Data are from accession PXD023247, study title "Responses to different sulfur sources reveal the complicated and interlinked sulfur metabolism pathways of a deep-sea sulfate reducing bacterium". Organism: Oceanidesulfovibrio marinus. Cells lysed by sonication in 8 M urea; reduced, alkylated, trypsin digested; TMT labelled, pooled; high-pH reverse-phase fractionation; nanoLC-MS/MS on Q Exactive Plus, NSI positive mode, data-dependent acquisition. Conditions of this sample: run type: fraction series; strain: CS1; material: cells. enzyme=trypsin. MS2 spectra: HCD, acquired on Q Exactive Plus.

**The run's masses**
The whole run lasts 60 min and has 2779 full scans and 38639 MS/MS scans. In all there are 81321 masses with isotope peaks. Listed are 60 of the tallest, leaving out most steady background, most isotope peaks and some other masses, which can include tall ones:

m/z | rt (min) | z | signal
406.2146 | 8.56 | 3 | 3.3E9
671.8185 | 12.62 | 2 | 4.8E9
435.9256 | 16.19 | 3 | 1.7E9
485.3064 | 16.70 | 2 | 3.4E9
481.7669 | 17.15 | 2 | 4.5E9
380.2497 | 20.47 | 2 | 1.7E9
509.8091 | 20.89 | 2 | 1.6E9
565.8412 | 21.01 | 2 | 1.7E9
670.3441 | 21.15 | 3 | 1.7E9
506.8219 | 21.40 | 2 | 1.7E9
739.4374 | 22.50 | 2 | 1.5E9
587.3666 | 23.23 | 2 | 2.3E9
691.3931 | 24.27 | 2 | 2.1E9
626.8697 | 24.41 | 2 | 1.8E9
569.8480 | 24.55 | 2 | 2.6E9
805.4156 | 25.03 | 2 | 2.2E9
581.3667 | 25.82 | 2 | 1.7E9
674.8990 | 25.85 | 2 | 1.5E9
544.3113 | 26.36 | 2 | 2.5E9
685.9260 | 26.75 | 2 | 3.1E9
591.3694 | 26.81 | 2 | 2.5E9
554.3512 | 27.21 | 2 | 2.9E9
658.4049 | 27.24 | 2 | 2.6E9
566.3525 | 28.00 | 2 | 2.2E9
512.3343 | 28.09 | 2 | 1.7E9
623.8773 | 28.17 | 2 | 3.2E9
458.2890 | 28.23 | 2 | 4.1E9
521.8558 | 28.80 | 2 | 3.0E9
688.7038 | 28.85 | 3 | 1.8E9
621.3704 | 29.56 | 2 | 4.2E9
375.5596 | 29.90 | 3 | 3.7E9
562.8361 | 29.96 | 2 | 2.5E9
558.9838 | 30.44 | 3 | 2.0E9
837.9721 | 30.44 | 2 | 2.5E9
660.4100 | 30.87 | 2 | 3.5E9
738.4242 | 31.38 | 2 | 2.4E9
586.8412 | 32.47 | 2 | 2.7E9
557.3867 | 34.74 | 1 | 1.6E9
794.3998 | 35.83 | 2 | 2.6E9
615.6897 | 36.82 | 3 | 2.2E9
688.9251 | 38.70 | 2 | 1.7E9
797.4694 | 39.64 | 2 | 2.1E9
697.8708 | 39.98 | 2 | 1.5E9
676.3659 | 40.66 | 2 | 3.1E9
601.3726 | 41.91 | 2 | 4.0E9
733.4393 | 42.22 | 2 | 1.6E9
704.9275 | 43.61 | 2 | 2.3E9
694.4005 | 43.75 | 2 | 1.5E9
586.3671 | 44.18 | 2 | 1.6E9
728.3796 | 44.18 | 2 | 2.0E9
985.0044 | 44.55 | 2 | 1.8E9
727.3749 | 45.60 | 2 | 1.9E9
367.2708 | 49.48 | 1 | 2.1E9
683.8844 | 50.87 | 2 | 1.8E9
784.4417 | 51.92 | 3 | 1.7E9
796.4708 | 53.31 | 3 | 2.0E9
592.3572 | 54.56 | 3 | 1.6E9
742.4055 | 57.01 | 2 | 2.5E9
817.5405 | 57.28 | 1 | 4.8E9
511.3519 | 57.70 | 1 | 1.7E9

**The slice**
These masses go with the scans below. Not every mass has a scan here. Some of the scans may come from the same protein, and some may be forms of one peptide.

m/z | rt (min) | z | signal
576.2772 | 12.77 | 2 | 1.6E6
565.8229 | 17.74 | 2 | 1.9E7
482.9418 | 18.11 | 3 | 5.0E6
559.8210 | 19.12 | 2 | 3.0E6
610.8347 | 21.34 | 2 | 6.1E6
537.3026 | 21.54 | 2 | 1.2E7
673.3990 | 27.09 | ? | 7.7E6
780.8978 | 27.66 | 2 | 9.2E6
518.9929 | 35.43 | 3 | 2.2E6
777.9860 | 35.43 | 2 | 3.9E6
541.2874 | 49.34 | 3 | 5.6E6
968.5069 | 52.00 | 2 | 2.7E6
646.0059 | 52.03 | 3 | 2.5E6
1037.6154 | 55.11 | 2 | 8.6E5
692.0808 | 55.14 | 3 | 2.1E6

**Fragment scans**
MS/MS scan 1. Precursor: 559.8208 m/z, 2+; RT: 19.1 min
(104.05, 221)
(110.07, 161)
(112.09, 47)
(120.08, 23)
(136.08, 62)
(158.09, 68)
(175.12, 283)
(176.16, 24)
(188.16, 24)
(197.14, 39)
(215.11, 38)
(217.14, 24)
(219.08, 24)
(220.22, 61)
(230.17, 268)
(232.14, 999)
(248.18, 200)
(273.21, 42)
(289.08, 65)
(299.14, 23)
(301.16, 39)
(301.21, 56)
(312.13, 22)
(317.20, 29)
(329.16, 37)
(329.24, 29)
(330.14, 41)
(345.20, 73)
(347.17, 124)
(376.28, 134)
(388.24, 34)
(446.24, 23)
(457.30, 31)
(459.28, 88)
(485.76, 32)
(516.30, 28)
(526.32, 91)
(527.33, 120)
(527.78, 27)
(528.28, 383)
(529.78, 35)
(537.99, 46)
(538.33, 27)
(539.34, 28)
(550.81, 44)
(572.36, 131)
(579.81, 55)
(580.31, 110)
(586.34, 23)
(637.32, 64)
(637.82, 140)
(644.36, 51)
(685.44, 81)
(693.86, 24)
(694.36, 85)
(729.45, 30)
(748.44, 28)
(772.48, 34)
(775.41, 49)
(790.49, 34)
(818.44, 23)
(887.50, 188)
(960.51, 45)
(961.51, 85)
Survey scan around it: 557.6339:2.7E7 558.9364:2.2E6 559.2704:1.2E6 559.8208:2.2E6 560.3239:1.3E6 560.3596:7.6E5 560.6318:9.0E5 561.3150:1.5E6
Assignment: [TMT6plex]-ASAIISN[Deamidated]GR 99%
From: Glycyl radical protein (DQK91_20400, A0A6P1ZCH2)
Peaks accounted for:
(104.05, 221) = none
(110.07, 161) = none
(112.09, 47) = immonium R-NH3
(120.08, 23) = none
(136.08, 62) = none
(158.09, 68) = y1-NH3
(175.12, 283) = y1
(176.16, 24) = none
(188.16, 24) = none
(197.14, 39) = none
(215.11, 38) = y2-NH3
(217.14, 24) = none
(219.08, 24) = none
(220.22, 61) = none
(230.17, 268) = cleaved tag
(232.14, 999) = y2
(248.18, 200) = none
(273.21, 42) = a1
(289.08, 65) = none
(299.14, 23) = none
(301.16, 39) = none
(301.21, 56) = b1
(312.13, 22) = none
(317.20, 29) = none
(329.16, 37) = y3-H2O
(329.24, 29) = none
(330.14, 41) = y3-NH3
(345.20, 73) = none
(347.17, 124) = y3
(376.28, 134) = none
(388.24, 34) = b2
(446.24, 23) = none
(457.30, 31) = none
(459.28, 88) = b3
(485.76, 32) = none
(516.30, 28) = none
(526.32, 91) = none
(527.33, 120) = none
(527.78, 27) = none
(528.28, 383) = none
(529.78, 35) = none
(537.99, 46) = none
(538.33, 27) = none
(539.34, 28) = none
(550.81, 44) = prec-H2O++
(572.36, 131) = b4
(579.81, 55) = none
(580.31, 110) = none
(586.34, 23) = none
(637.32, 64) = none
(637.82, 140) = none
(644.36, 51) = none
(685.44, 81) = b5
(693.86, 24) = none
(694.36, 85) = none
(729.45, 30) = none
(748.44, 28) = none
(772.48, 34) = b6
(775.41, 49) = none
(790.49, 34) = none
(818.44, 23) = y8
(887.50, 188) = b7
(960.51, 45) = none
(961.51, 85) = none

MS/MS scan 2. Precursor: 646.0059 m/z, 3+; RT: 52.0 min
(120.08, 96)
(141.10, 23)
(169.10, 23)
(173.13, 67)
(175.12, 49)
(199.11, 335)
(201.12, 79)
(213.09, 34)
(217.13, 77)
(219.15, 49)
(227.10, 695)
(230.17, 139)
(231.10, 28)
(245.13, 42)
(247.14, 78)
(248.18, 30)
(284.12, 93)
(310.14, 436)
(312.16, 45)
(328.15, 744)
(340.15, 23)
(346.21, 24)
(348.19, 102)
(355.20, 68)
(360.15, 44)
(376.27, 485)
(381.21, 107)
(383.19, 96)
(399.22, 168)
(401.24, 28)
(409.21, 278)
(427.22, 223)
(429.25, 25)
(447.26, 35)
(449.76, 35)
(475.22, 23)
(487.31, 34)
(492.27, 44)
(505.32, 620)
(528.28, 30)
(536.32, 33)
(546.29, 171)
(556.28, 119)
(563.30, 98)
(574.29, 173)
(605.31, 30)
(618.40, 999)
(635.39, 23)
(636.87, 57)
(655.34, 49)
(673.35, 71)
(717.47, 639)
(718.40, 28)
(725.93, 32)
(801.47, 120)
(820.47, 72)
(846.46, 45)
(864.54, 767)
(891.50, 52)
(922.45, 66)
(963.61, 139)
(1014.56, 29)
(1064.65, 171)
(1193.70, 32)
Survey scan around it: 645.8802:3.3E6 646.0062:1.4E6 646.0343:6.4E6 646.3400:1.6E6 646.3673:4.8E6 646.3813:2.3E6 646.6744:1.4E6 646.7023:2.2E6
Assignment: [TMT6plex]-FDAPFDPASLQEITR 90%
From: Multifunctional fusion protein (bioA, A0ABX6NDY8)
Peaks accounted for:
(120.08, 96) = immonium F
(141.10, 23) = none
(169.10, 23) = none
(173.13, 67) = none
(175.12, 49) = y1
(199.11, 335) = none
(201.12, 79) = none
(213.09, 34) = none
(217.13, 77) = none
(219.15, 49) = none
(227.10, 695) = none
(230.17, 139) = cleaved tag
(231.10, 28) = none
(245.13, 42) = none
(247.14, 78) = none
(248.18, 30) = none
(284.12, 93) = none
(310.14, 436) = none
(312.16, 45) = none
(328.15, 744) = none
(340.15, 23) = none
(346.21, 24) = none
(348.19, 102) = none
(355.20, 68) = none
(360.15, 44) = none
(376.27, 485) = none
(381.21, 107) = none
(383.19, 96) = none
(399.22, 168) = none
(401.24, 28) = none
(409.21, 278) = none
(427.22, 223) = none
(429.25, 25) = none
(447.26, 35) = none
(449.76, 35) = none
(475.22, 23) = none
(487.31, 34) = none
(492.27, 44) = b2
(505.32, 620) = none
(528.28, 30) = none
(536.32, 33) = none
(546.29, 171) = none
(556.28, 119) = none
(563.30, 98) = b3
(574.29, 173) = none
(605.31, 30) = none
(618.40, 999) = none
(635.39, 23) = none
(636.87, 57) = none
(655.34, 49) = none
(673.35, 71) = none
(717.47, 639) = none
(718.40, 28) = none
(725.93, 32) = none
(801.47, 120) = none
(820.47, 72) = none
(846.46, 45) = y7
(864.54, 767) = none
(891.50, 52) = none
(922.45, 66) = b6
(963.61, 139) = none
(1014.56, 29) = y9
(1064.65, 171) = none
(1193.70, 32) = none

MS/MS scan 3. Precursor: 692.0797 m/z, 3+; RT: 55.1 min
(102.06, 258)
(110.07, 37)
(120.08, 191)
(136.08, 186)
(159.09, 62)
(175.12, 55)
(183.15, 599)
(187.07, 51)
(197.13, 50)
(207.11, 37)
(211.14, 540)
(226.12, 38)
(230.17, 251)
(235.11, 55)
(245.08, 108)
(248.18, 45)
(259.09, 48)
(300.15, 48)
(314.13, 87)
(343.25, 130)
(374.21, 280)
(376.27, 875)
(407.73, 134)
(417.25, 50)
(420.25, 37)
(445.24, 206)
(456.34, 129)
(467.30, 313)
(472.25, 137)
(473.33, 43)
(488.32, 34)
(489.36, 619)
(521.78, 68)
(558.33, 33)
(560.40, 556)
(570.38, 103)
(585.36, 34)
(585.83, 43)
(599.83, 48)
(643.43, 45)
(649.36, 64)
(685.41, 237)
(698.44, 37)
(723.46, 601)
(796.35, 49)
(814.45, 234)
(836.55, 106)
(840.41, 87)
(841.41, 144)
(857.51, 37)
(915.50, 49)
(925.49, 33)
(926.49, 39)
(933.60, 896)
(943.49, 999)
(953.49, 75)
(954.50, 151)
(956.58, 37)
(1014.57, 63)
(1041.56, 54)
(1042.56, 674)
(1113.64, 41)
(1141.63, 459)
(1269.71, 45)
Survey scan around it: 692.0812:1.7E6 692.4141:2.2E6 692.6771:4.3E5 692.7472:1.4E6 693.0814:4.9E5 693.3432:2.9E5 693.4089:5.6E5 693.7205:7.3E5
Assignment: [TMT6plex]-LINDEEVVPLYAIK[TMT6plex] 99%
From: Glycyl radical protein (DQK91_20400, A0A6P1ZCH2)
Peaks accounted for:
(102.06, 258) = immonium E
(110.07, 37) = none
(120.08, 191) = none
(136.08, 186) = immonium Y
(159.09, 62) = none
(175.12, 55) = none
(183.15, 599) = internal PL-CO
(187.07, 51) = none
(197.13, 50) = internal VP
(207.11, 37) = internal YA-CO
(211.14, 540) = internal PL
(226.12, 38) = none
(230.17, 251) = cleaved tag
(235.11, 55) = internal YA
(245.08, 108) = internal DE
(248.18, 45) = none
(259.09, 48) = internal EE
(300.15, 48) = none
(314.13, 87) = none
(343.25, 130) = b1
(374.21, 280) = internal PLY
(376.27, 875) = y1
(407.73, 134) = none
(417.25, 50) = none
(420.25, 37) = none
(445.24, 206) = internal PLYA
(456.34, 129) = b2
(467.30, 313) = y6++
(472.25, 137) = none
(473.33, 43) = none
(488.32, 34) = none
(489.36, 619) = y2
(521.78, 68) = none
(558.33, 33) = internal PLYAI
(560.40, 556) = y3
(570.38, 103) = b3
(585.36, 34) = none
(585.83, 43) = none
(599.83, 48) = none
(643.43, 45) = none
(649.36, 64) = none
(685.41, 237) = b4
(698.44, 37) = none
(723.46, 601) = y4
(796.35, 49) = none
(814.45, 234) = b5
(836.55, 106) = y5
(840.41, 87) = none
(841.41, 144) = none
(857.51, 37) = none
(915.50, 49) = a6
(925.49, 33) = b6-H2O
(926.49, 39) = none
(933.60, 896) = y6
(943.49, 999) = b6
(953.49, 75) = none
(954.50, 151) = none
(956.58, 37) = none
(1014.57, 63) = a7
(1041.56, 54) = none
(1042.56, 674) = b7
(1113.64, 41) = a8
(1141.63, 459) = b8
(1269.71, 45) = none

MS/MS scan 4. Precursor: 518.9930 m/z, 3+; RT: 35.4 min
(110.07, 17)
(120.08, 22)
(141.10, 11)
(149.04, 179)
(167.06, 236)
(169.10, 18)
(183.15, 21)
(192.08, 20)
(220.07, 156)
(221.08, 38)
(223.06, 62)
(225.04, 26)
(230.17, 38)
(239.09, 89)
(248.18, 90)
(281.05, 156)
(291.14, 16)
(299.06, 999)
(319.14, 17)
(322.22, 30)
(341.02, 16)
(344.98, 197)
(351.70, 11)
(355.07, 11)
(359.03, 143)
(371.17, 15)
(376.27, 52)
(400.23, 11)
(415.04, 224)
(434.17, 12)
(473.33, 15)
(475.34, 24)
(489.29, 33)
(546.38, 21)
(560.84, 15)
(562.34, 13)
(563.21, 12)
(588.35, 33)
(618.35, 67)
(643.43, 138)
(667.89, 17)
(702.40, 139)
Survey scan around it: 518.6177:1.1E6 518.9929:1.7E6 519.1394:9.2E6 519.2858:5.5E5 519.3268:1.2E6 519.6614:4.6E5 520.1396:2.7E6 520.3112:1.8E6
Assignment: [TMT6plex]-TSAVNPLPAVK[TMT6plex] 90%
From: Multifunctional fusion protein (bioA, A0ABX6NDY8)
Peaks accounted for:
(110.07, 17) = none
(120.08, 22) = none
(141.10, 11) = none
(149.04, 179) = none
(167.06, 236) = none
(169.10, 18) = none
(183.15, 21) = none
(192.08, 20) = none
(220.07, 156) = none
(221.08, 38) = none
(223.06, 62) = none
(225.04, 26) = none
(230.17, 38) = cleaved tag
(239.09, 89) = none
(248.18, 90) = none
(281.05, 156) = none
(291.14, 16) = none
(299.06, 999) = none
(319.14, 17) = none
(322.22, 30) = y4++
(341.02, 16) = none
(344.98, 197) = none
(351.70, 11) = none
(355.07, 11) = none
(359.03, 143) = none
(371.17, 15) = none
(376.27, 52) = y1
(400.23, 11) = none
(415.04, 224) = none
(434.17, 12) = none
(473.33, 15) = none
(475.34, 24) = y2
(489.29, 33) = b3
(546.38, 21) = y3
(560.84, 15) = none
(562.34, 13) = none
(563.21, 12) = none
(588.35, 33) = b4
(618.35, 67) = none
(643.43, 138) = y4
(667.89, 17) = none
(702.40, 139) = b5

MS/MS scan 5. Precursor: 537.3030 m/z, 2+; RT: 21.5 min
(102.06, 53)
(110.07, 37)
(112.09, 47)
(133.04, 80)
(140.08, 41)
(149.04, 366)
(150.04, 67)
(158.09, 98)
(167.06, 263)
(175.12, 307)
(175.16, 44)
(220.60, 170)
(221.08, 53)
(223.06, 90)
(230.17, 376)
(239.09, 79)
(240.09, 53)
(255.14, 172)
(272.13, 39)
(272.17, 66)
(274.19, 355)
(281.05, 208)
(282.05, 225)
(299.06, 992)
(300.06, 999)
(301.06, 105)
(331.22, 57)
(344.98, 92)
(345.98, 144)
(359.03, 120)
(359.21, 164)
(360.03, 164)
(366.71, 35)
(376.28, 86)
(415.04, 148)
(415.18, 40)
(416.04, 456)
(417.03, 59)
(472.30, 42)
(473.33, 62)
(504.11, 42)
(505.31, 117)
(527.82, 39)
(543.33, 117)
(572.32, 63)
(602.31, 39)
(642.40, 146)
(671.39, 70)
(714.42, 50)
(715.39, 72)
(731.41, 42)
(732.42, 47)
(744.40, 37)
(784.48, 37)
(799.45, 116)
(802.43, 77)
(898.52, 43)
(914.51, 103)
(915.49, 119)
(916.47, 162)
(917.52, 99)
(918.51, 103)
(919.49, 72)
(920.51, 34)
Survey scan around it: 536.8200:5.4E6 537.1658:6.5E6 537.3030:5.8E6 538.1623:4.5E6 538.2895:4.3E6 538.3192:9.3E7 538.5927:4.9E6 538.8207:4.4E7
Assignment: [TMT6plex]-ELAVC[Carbamidomethyl]PR 99%
From: PAS domain S-box-containing protein/diguanylate cyclase (GGDEF) domain-containing protein (DQK91_08495, A0A6P1ZHG2)
Peaks accounted for:
(102.06, 53) = immonium E
(110.07, 37) = none
(112.09, 47) = immonium R-NH3
(133.04, 80) = immonium C(cam)
(140.08, 41) = none
(149.04, 366) = none
(150.04, 67) = none
(158.09, 98) = y1-NH3
(167.06, 263) = none
(175.12, 307) = y1
(175.16, 44) = none
(220.60, 170) = none
(221.08, 53) = none
(223.06, 90) = none
(230.17, 376) = cleaved tag
(239.09, 79) = none
(240.09, 53) = none
(255.14, 172) = y2-NH3
(272.13, 39) = none
(272.17, 66) = y2
(274.19, 355) = none
(281.05, 208) = none
(282.05, 225) = none
(299.06, 992) = none
(300.06, 999) = none
(301.06, 105) = none
(331.22, 57) = a1
(344.98, 92) = none
(345.98, 144) = none
(359.03, 120) = none
(359.21, 164) = b1
(360.03, 164) = none
(366.71, 35) = none
(376.28, 86) = none
(415.04, 148) = none
(415.18, 40) = y3-NH3
(416.04, 456) = none
(417.03, 59) = none
(472.30, 42) = b2
(473.33, 62) = none
(504.11, 42) = none
(505.31, 117) = none
(527.82, 39) = none
(543.33, 117) = b3
(572.32, 63) = none
(602.31, 39) = y5
(642.40, 146) = b4
(671.39, 70) = none
(714.42, 50) = none
(715.39, 72) = y6
(731.41, 42) = none
(732.42, 47) = none
(744.40, 37) = none
(784.48, 37) = none
(799.45, 116) = none
(802.43, 77) = b5
(898.52, 43) = none
(914.51, 103) = none
(915.49, 119) = none
(916.47, 162) = none
(917.52, 99) = none
(918.51, 103) = none
(919.49, 72) = none
(920.51, 34) = none

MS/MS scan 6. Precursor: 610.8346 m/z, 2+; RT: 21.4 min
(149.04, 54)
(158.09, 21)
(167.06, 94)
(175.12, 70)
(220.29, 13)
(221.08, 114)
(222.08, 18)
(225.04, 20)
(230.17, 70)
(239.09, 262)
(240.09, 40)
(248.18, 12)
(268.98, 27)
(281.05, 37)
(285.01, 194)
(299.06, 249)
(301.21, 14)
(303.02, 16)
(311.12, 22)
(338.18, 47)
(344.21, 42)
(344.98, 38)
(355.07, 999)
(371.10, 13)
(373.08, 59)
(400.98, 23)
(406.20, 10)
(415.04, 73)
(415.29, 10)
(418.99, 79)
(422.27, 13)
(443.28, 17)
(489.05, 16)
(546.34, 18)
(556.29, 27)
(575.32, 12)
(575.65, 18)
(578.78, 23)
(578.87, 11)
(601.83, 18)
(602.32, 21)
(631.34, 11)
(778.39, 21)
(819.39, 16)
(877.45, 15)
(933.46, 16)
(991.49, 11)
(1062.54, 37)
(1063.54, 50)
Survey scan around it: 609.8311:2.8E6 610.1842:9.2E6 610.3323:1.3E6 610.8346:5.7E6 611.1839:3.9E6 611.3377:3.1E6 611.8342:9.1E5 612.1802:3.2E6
Assignment: [TMT6plex]-NVGMSASGLR 90%
From: PAS domain S-box-containing protein/diguanylate cyclase (GGDEF) domain-containing protein (DQK91_08495, A0A6P1ZHG2)
Peaks accounted for:
(149.04, 54) = none
(158.09, 21) = y1-NH3
(167.06, 94) = none
(175.12, 70) = y1
(220.29, 13) = none
(221.08, 114) = none
(222.08, 18) = none
(225.04, 20) = none
(230.17, 70) = cleaved tag
(239.09, 262) = none
(240.09, 40) = none
(248.18, 12) = none
(268.98, 27) = none
(281.05, 37) = none
(285.01, 194) = none
(299.06, 249) = none
(301.21, 14) = none
(303.02, 16) = none
(311.12, 22) = none
(338.18, 47) = none
(344.21, 42) = b1
(344.98, 38) = none
(355.07, 999) = none
(371.10, 13) = none
(373.08, 59) = none
(400.98, 23) = none
(406.20, 10) = none
(415.04, 73) = none
(415.29, 10) = a2
(418.99, 79) = none
(422.27, 13) = none
(443.28, 17) = b2
(489.05, 16) = none
(546.34, 18) = none
(556.29, 27) = none
(575.32, 12) = none
(575.65, 18) = none
(578.78, 23) = none
(578.87, 11) = none
(601.83, 18) = prec-H2O++
(602.32, 21) = prec-NH3++
(631.34, 11) = b4
(778.39, 21) = y8
(819.39, 16) = none
(877.45, 15) = y9
(933.46, 16) = b8
(991.49, 11) = none
(1062.54, 37) = none
(1063.54, 50) = none

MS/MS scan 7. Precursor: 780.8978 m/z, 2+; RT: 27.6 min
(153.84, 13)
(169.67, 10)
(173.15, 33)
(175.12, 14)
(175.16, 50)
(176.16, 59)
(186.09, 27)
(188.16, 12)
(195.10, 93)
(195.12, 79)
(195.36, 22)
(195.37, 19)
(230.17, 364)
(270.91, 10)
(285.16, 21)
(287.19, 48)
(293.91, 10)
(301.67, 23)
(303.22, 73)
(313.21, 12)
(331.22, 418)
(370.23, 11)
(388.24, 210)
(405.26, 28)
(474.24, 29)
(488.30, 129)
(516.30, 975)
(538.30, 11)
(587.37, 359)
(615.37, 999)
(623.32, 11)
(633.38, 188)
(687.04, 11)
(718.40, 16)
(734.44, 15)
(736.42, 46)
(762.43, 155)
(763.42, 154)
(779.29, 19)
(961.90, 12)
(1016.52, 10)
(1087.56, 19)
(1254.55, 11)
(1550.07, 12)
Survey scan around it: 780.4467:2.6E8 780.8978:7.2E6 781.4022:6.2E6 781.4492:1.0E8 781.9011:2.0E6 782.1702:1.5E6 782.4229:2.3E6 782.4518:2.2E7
Assignment: unidentified

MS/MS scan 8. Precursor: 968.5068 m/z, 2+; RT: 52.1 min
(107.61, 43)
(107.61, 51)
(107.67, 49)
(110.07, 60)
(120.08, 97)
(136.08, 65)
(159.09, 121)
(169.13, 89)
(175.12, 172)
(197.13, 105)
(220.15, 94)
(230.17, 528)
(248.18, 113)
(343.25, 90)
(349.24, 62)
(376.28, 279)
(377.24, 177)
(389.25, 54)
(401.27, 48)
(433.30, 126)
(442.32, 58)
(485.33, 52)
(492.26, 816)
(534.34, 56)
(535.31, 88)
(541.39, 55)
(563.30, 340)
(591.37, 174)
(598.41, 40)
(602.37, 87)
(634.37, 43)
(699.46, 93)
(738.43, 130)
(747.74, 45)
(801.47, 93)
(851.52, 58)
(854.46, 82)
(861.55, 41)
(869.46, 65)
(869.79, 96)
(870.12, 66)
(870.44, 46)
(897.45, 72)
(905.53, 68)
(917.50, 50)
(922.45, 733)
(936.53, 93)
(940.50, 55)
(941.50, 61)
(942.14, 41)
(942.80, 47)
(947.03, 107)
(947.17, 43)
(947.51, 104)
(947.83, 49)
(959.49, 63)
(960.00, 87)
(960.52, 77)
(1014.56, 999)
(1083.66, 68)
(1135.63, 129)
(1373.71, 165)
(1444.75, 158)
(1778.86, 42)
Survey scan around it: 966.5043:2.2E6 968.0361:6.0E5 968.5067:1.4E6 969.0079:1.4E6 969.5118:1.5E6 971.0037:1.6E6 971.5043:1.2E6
Same neutral mass as scan 2, in a different charge state and at about the same time. The peaks in common include that scan's b2, b3, b6, y1 and y9.
Assignment: [TMT6plex]-FDAPFDPASLQEITR 99%
From: Multifunctional fusion protein (bioA, A0ABX6NDY8)
Peaks accounted for:
(107.61, 43) = none
(107.61, 51) = none
(107.67, 49) = none
(110.07, 60) = none
(120.08, 97) = immonium F
(136.08, 65) = none
(159.09, 121) = none
(169.13, 89) = none
(175.12, 172) = y1
(197.13, 105) = none
(220.15, 94) = none
(230.17, 528) = cleaved tag
(248.18, 113) = none
(343.25, 90) = none
(349.24, 62) = a1
(376.28, 279) = none
(377.24, 177) = b1
(389.25, 54) = y3
(401.27, 48) = none
(433.30, 126) = none
(442.32, 58) = none
(485.33, 52) = none
(492.26, 816) = b2
(534.34, 56) = none
(535.31, 88) = a3
(541.39, 55) = none
(563.30, 340) = b3
(591.37, 174) = none
(598.41, 40) = none
(602.37, 87) = none
(634.37, 43) = none
(699.46, 93) = none
(738.43, 130) = none
(747.74, 45) = none
(801.47, 93) = none
(851.52, 58) = none
(854.46, 82) = none
(861.55, 41) = none
(869.46, 65) = none
(869.79, 96) = none
(870.12, 66) = none
(870.44, 46) = none
(897.45, 72) = none
(905.53, 68) = none
(917.50, 50) = y8
(922.45, 733) = b6
(936.53, 93) = none
(940.50, 55) = none
(941.50, 61) = none
(942.14, 41) = none
(942.80, 47) = none
(947.03, 107) = none
(947.17, 43) = none
(947.51, 104) = none
(947.83, 49) = none
(959.49, 63) = prec-H2O++
(960.00, 87) = prec-H2O++ isotope
(960.52, 77) = none
(1014.56, 999) = y9
(1083.66, 68) = none
(1135.63, 129) = none
(1373.71, 165) = y12
(1444.75, 158) = y13
(1778.86, 42) = none

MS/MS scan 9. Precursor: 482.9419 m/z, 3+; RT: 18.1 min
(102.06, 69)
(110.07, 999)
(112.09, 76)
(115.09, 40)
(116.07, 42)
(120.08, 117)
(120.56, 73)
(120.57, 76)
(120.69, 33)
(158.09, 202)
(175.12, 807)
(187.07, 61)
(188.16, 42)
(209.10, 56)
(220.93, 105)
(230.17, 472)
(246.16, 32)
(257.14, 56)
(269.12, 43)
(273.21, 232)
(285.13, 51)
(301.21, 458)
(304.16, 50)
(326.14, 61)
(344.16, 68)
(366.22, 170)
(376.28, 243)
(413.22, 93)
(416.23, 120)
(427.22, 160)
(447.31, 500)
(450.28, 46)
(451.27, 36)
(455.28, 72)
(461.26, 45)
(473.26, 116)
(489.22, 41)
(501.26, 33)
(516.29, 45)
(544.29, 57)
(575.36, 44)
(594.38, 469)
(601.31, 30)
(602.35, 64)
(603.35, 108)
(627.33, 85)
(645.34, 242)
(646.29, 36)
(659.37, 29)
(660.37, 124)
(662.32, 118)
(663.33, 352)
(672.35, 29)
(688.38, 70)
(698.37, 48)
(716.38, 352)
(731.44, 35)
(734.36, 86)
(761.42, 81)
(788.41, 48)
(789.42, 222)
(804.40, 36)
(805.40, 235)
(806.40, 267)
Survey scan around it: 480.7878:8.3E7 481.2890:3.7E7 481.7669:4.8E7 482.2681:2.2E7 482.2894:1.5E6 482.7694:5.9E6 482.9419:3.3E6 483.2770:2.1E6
Assignment: [TMT6plex]-ADAGTAHFAK[TMT6plex] 99%
From: PAS domain S-box-containing protein/diguanylate cyclase (GGDEF) domain-containing protein (DQK91_08495, A0A6P1ZHG2)
Peaks accounted for:
(102.06, 69) = none
(110.07, 999) = immonium H
(112.09, 76) = none
(115.09, 40) = none
(116.07, 42) = none
(120.08, 117) = immonium F
(120.56, 73) = none
(120.57, 76) = none
(120.69, 33) = none
(158.09, 202) = none
(175.12, 807) = none
(187.07, 61) = internal DA
(188.16, 42) = none
(209.10, 56) = internal AH
(220.93, 105) = none
(230.17, 472) = cleaved tag
(246.16, 32) = none
(257.14, 56) = internal HF-CO
(269.12, 43) = none
(273.21, 232) = a1
(285.13, 51) = internal HF
(301.21, 458) = b1
(304.16, 50) = none
(326.14, 61) = none
(344.16, 68) = none
(366.22, 170) = y4++
(376.28, 243) = y1
(413.22, 93) = none
(416.23, 120) = b2
(427.22, 160) = b7++
(447.31, 500) = y2
(450.28, 46) = none
(451.27, 36) = none
(455.28, 72) = none
(461.26, 45) = none
(473.26, 116) = none
(489.22, 41) = none
(501.26, 33) = none
(516.29, 45) = y8++
(544.29, 57) = b4
(575.36, 44) = none
(594.38, 469) = y3
(601.31, 30) = none
(602.35, 64) = none
(603.35, 108) = none
(627.33, 85) = b5-H2O
(645.34, 242) = b5
(646.29, 36) = none
(659.37, 29) = none
(660.37, 124) = none
(662.32, 118) = none
(663.33, 352) = none
(672.35, 29) = none
(688.38, 70) = a6
(698.37, 48) = b6-H2O
(716.38, 352) = b6
(731.44, 35) = y4
(734.36, 86) = none
(761.42, 81) = none
(788.41, 48) = none
(789.42, 222) = none
(804.40, 36) = none
(805.40, 235) = none
(806.40, 267) = none
Likely interfering peptide: [TMT6plex]-APGFGER/2 at m/z 481.77, with 175.12 (y1), 304.16 (y2), 455.28 (b3), 602.35 (b4), 659.37 (b5), 662.32 (y6), 788.41 (b6)

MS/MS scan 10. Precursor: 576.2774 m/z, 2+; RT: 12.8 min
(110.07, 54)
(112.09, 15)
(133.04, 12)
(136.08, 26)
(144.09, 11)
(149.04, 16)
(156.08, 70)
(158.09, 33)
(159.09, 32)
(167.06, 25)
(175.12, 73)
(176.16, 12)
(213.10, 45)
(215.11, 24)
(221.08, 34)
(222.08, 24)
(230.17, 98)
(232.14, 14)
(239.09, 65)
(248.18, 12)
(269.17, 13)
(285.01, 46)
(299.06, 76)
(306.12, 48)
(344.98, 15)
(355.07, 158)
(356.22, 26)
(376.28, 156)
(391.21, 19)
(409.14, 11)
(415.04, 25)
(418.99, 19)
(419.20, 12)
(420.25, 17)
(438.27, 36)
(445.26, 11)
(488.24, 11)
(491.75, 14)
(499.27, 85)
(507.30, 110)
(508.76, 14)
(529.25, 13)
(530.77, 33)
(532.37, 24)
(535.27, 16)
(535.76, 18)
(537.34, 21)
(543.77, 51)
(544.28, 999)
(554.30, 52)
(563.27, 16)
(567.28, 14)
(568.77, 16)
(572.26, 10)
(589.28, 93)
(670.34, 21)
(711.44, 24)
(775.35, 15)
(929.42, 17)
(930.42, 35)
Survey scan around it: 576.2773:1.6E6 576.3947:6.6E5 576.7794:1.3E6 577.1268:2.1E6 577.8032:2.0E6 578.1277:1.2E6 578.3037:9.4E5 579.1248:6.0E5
Assignment: [TMT6plex]-M[Oxidation]ADNGWGR 75% or another sequence or form 25%
From: SDR family oxidoreductase (E8L03_11210, A0ABX6NHD7), if the peptide is right
Peaks accounted for:
(110.07, 54) = none
(112.09, 15) = immonium R-NH3
(133.04, 12) = none
(136.08, 26) = none
(144.09, 11) = none
(149.04, 16) = none
(156.08, 70) = none
(158.09, 33) = y1-NH3
(159.09, 32) = immonium W
(167.06, 25) = none
(175.12, 73) = y1
(176.16, 12) = none
(213.10, 45) = none
(215.11, 24) = y2-NH3
(221.08, 34) = none
(222.08, 24) = none
(230.17, 98) = cleaved tag
(232.14, 14) = y2
(239.09, 65) = none
(248.18, 12) = none
(269.17, 13) = none
(285.01, 46) = none
(299.06, 76) = none
(306.12, 48) = none
(344.98, 15) = none
(355.07, 158) = none
(356.22, 26) = none
(376.28, 156) = none
(391.21, 19) = none
(409.14, 11) = none
(415.04, 25) = none
(418.99, 19) = none
(419.20, 12) = none
(420.25, 17) = a2
(438.27, 36) = none
(445.26, 11) = none
(488.24, 11) = none
(491.75, 14) = none
(499.27, 85) = b3-CH4SO
(507.30, 110) = none
(508.76, 14) = none
(529.25, 13) = none
(530.77, 33) = none
(532.37, 24) = none
(535.27, 16) = a3
(535.76, 18) = none
(537.34, 21) = none
(543.77, 51) = none
(544.28, 999) = prec-CH4SO++
(554.30, 52) = none
(563.27, 16) = b3
(567.28, 14) = none
(568.77, 16) = none
(572.26, 10) = y5-NH3
(589.28, 93) = y5
(670.34, 21) = b5-CH4SO
(711.44, 24) = none
(775.35, 15) = y7
(929.42, 17) = none
(930.42, 35) = none

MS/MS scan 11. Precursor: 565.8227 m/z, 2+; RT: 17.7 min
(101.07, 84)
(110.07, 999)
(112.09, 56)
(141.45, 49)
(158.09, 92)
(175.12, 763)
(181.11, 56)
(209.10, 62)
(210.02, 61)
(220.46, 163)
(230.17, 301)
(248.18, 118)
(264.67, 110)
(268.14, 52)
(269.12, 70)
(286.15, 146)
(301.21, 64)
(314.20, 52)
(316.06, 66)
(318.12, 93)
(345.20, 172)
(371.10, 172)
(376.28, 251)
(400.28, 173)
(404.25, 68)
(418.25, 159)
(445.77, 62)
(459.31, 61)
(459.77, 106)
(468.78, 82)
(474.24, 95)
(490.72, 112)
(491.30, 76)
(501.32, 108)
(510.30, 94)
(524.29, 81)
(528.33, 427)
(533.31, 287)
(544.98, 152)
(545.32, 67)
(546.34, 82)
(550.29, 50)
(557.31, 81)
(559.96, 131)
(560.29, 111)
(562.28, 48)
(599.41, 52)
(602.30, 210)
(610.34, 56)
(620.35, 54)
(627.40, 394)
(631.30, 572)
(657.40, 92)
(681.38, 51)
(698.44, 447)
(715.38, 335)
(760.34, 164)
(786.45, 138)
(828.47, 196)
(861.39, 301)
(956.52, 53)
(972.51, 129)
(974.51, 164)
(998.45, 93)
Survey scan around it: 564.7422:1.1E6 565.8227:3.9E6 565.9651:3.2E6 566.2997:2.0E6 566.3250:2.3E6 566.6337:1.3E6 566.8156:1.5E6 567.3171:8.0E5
Assignment: [TMT6plex]-DEQLIQR 99%
From: Multifunctional fusion protein (bioA, A0ABX6NDY8)
Peaks accounted for:
(101.07, 84) = immonium Q
(110.07, 999) = none
(112.09, 56) = immonium R-NH3
(141.45, 49) = none
(158.09, 92) = y1-NH3
(175.12, 763) = y1
(181.11, 56) = none
(209.10, 62) = none
(210.02, 61) = none
(220.46, 163) = none
(230.17, 301) = cleaved tag
(248.18, 118) = none
(264.67, 110) = none
(268.14, 52) = none
(269.12, 70) = none
(286.15, 146) = y2-NH3
(301.21, 64) = none
(314.20, 52) = none
(316.06, 66) = none
(318.12, 93) = none
(345.20, 172) = b1
(371.10, 172) = none
(376.28, 251) = none
(400.28, 173) = none
(404.25, 68) = none
(418.25, 159) = none
(445.77, 62) = none
(459.31, 61) = none
(459.77, 106) = none
(468.78, 82) = none
(474.24, 95) = b2
(490.72, 112) = none
(491.30, 76) = none
(501.32, 108) = none
(510.30, 94) = none
(524.29, 81) = none
(528.33, 427) = none
(533.31, 287) = none
(544.98, 152) = none
(545.32, 67) = none
(546.34, 82) = none
(550.29, 50) = none
(557.31, 81) = prec-NH3++
(559.96, 131) = none
(560.29, 111) = none
(562.28, 48) = none
(599.41, 52) = none
(602.30, 210) = b3
(610.34, 56) = none
(620.35, 54) = none
(627.40, 394) = none
(631.30, 572) = none
(657.40, 92) = y5
(681.38, 51) = none
(698.44, 447) = none
(715.38, 335) = b4
(760.34, 164) = none
(786.45, 138) = y6
(828.47, 196) = b5
(861.39, 301) = none
(956.52, 53) = b6
(972.51, 129) = none
(974.51, 164) = none
(998.45, 93) = none

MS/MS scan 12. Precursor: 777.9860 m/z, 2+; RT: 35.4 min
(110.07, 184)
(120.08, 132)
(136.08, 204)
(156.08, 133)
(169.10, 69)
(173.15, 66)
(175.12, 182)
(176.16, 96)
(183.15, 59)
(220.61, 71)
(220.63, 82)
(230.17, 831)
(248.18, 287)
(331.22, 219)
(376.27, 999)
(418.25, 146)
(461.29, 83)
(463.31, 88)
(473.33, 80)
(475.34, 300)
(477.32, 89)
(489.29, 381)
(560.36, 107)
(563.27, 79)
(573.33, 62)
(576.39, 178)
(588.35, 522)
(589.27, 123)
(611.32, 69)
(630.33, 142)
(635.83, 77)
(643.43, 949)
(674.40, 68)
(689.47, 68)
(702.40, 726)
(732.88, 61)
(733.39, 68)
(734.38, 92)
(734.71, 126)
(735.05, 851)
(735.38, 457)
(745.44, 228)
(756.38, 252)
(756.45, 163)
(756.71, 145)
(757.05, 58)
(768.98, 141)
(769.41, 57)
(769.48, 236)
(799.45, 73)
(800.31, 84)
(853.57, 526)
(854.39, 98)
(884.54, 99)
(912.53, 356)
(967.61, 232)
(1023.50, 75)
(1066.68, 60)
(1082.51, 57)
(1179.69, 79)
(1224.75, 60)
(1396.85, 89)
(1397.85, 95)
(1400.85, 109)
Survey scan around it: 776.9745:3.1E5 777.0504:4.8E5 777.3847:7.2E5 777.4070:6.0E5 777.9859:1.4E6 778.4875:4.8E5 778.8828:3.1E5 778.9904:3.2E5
Same neutral mass as scan 4, at another charge and at about the same time. Recurring here: that scan's b3, b4, b5, y1, y2 and y4.
Assignment: [TMT6plex]-TSAVNPLPAVK[TMT6plex] 99%
From: Multifunctional fusion protein (bioA, A0ABX6NDY8)
Peaks accounted for:
(110.07, 184) = none
(120.08, 132) = none
(136.08, 204) = none
(156.08, 133) = none
(169.10, 69) = internal PA
(173.15, 66) = none
(175.12, 182) = none
(176.16, 96) = none
(183.15, 59) = none
(220.61, 71) = none
(220.63, 82) = none
(230.17, 831) = cleaved tag
(248.18, 287) = none
(331.22, 219) = b1
(376.27, 999) = y1
(418.25, 146) = b2
(461.29, 83) = a3
(463.31, 88) = none
(473.33, 80) = none
(475.34, 300) = y2
(477.32, 89) = none
(489.29, 381) = b3
(560.36, 107) = a4
(563.27, 79) = none
(573.33, 62) = none
(576.39, 178) = none
(588.35, 522) = b4
(589.27, 123) = none
(611.32, 69) = none
(630.33, 142) = none
(635.83, 77) = none
(643.43, 949) = y4
(674.40, 68) = a5
(689.47, 68) = none
(702.40, 726) = b5
(732.88, 61) = none
(733.39, 68) = none
(734.38, 92) = none
(734.71, 126) = none
(735.05, 851) = none
(735.38, 457) = none
(745.44, 228) = none
(756.38, 252) = none
(756.45, 163) = none
(756.71, 145) = none
(757.05, 58) = none
(768.98, 141) = prec-H2O++
(769.41, 57) = none
(769.48, 236) = prec-NH3++
(799.45, 73) = b6
(800.31, 84) = none
(853.57, 526) = y6
(854.39, 98) = none
(884.54, 99) = a7
(912.53, 356) = b7
(967.61, 232) = y7
(1023.50, 75) = none
(1066.68, 60) = y8
(1082.51, 57) = none
(1179.69, 79) = b10
(1224.75, 60) = y10
(1396.85, 89) = none
(1397.85, 95) = none
(1400.85, 109) = none

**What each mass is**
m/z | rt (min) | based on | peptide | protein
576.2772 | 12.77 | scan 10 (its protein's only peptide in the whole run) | [TMT6plex]-M[Oxidation]ADNGWGR (uncertain) | SDR family oxidoreductase (A0ABX6NHD7), if the peptide is right (rests on one peptide)
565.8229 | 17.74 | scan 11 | [TMT6plex]-DEQLIQR | bioA
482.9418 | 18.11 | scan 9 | [TMT6plex]-ADAGTAHFAK[TMT6plex] | PAS domain S-box-containing protein/diguanylate cyclase (GGDEF) domain-containing protein (A0A6P1ZHG2)
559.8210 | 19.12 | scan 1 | [TMT6plex]-ASAIISN[Deamidated]GR | Glycyl radical protein (A0A6P1ZCH2)
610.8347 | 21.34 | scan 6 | [TMT6plex]-NVGMSASGLR | PAS domain S-box-containing protein/diguanylate cyclase (GGDEF) domain-containing protein (A0A6P1ZHG2)
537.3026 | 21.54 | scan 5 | [TMT6plex]-ELAVC[Carbamidomethyl]PR | PAS domain S-box-containing protein/diguanylate cyclase (GGDEF) domain-containing protein (A0A6P1ZHG2)
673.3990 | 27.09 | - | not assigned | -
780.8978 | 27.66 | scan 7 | not assigned | -
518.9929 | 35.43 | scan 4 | [TMT6plex]-TSAVNPLPAVK[TMT6plex] | bioA
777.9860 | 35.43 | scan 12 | [TMT6plex]-TSAVNPLPAVK[TMT6plex] | bioA
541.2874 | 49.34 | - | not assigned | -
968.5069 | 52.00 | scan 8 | [TMT6plex]-FDAPFDPASLQEITR | bioA
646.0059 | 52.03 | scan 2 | [TMT6plex]-FDAPFDPASLQEITR | bioA
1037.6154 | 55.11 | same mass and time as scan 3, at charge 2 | [TMT6plex]-LINDEEVVPLYAIK[TMT6plex] | Glycyl radical protein (A0A6P1ZCH2)
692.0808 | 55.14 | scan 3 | [TMT6plex]-LINDEEVVPLYAIK[TMT6plex] | Glycyl radical protein (A0A6P1ZCH2)

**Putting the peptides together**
- Scans 1 and 3: 2 peptides of Glycyl radical protein (DQK91_20400, A0A6P1ZCH2). These scans cover residues 306-314 and 436-449 of its 826 residues.
- Scans 2, 4, 8, 11 and 12: 3 peptides of Multifunctional fusion protein (bioA, A0ABX6NDY8). These scans cover residues 219-225, 256-266 and 421-435 of its 666 residues.
- Scans 5, 6 and 9: 3 peptides of PAS domain S-box-containing protein/diguanylate cyclase (GGDEF) domain-containing protein (DQK91_08495, A0A6P1ZHG2). These scans cover residues 94-100, 139-148 and 543-552 of its 776 residues.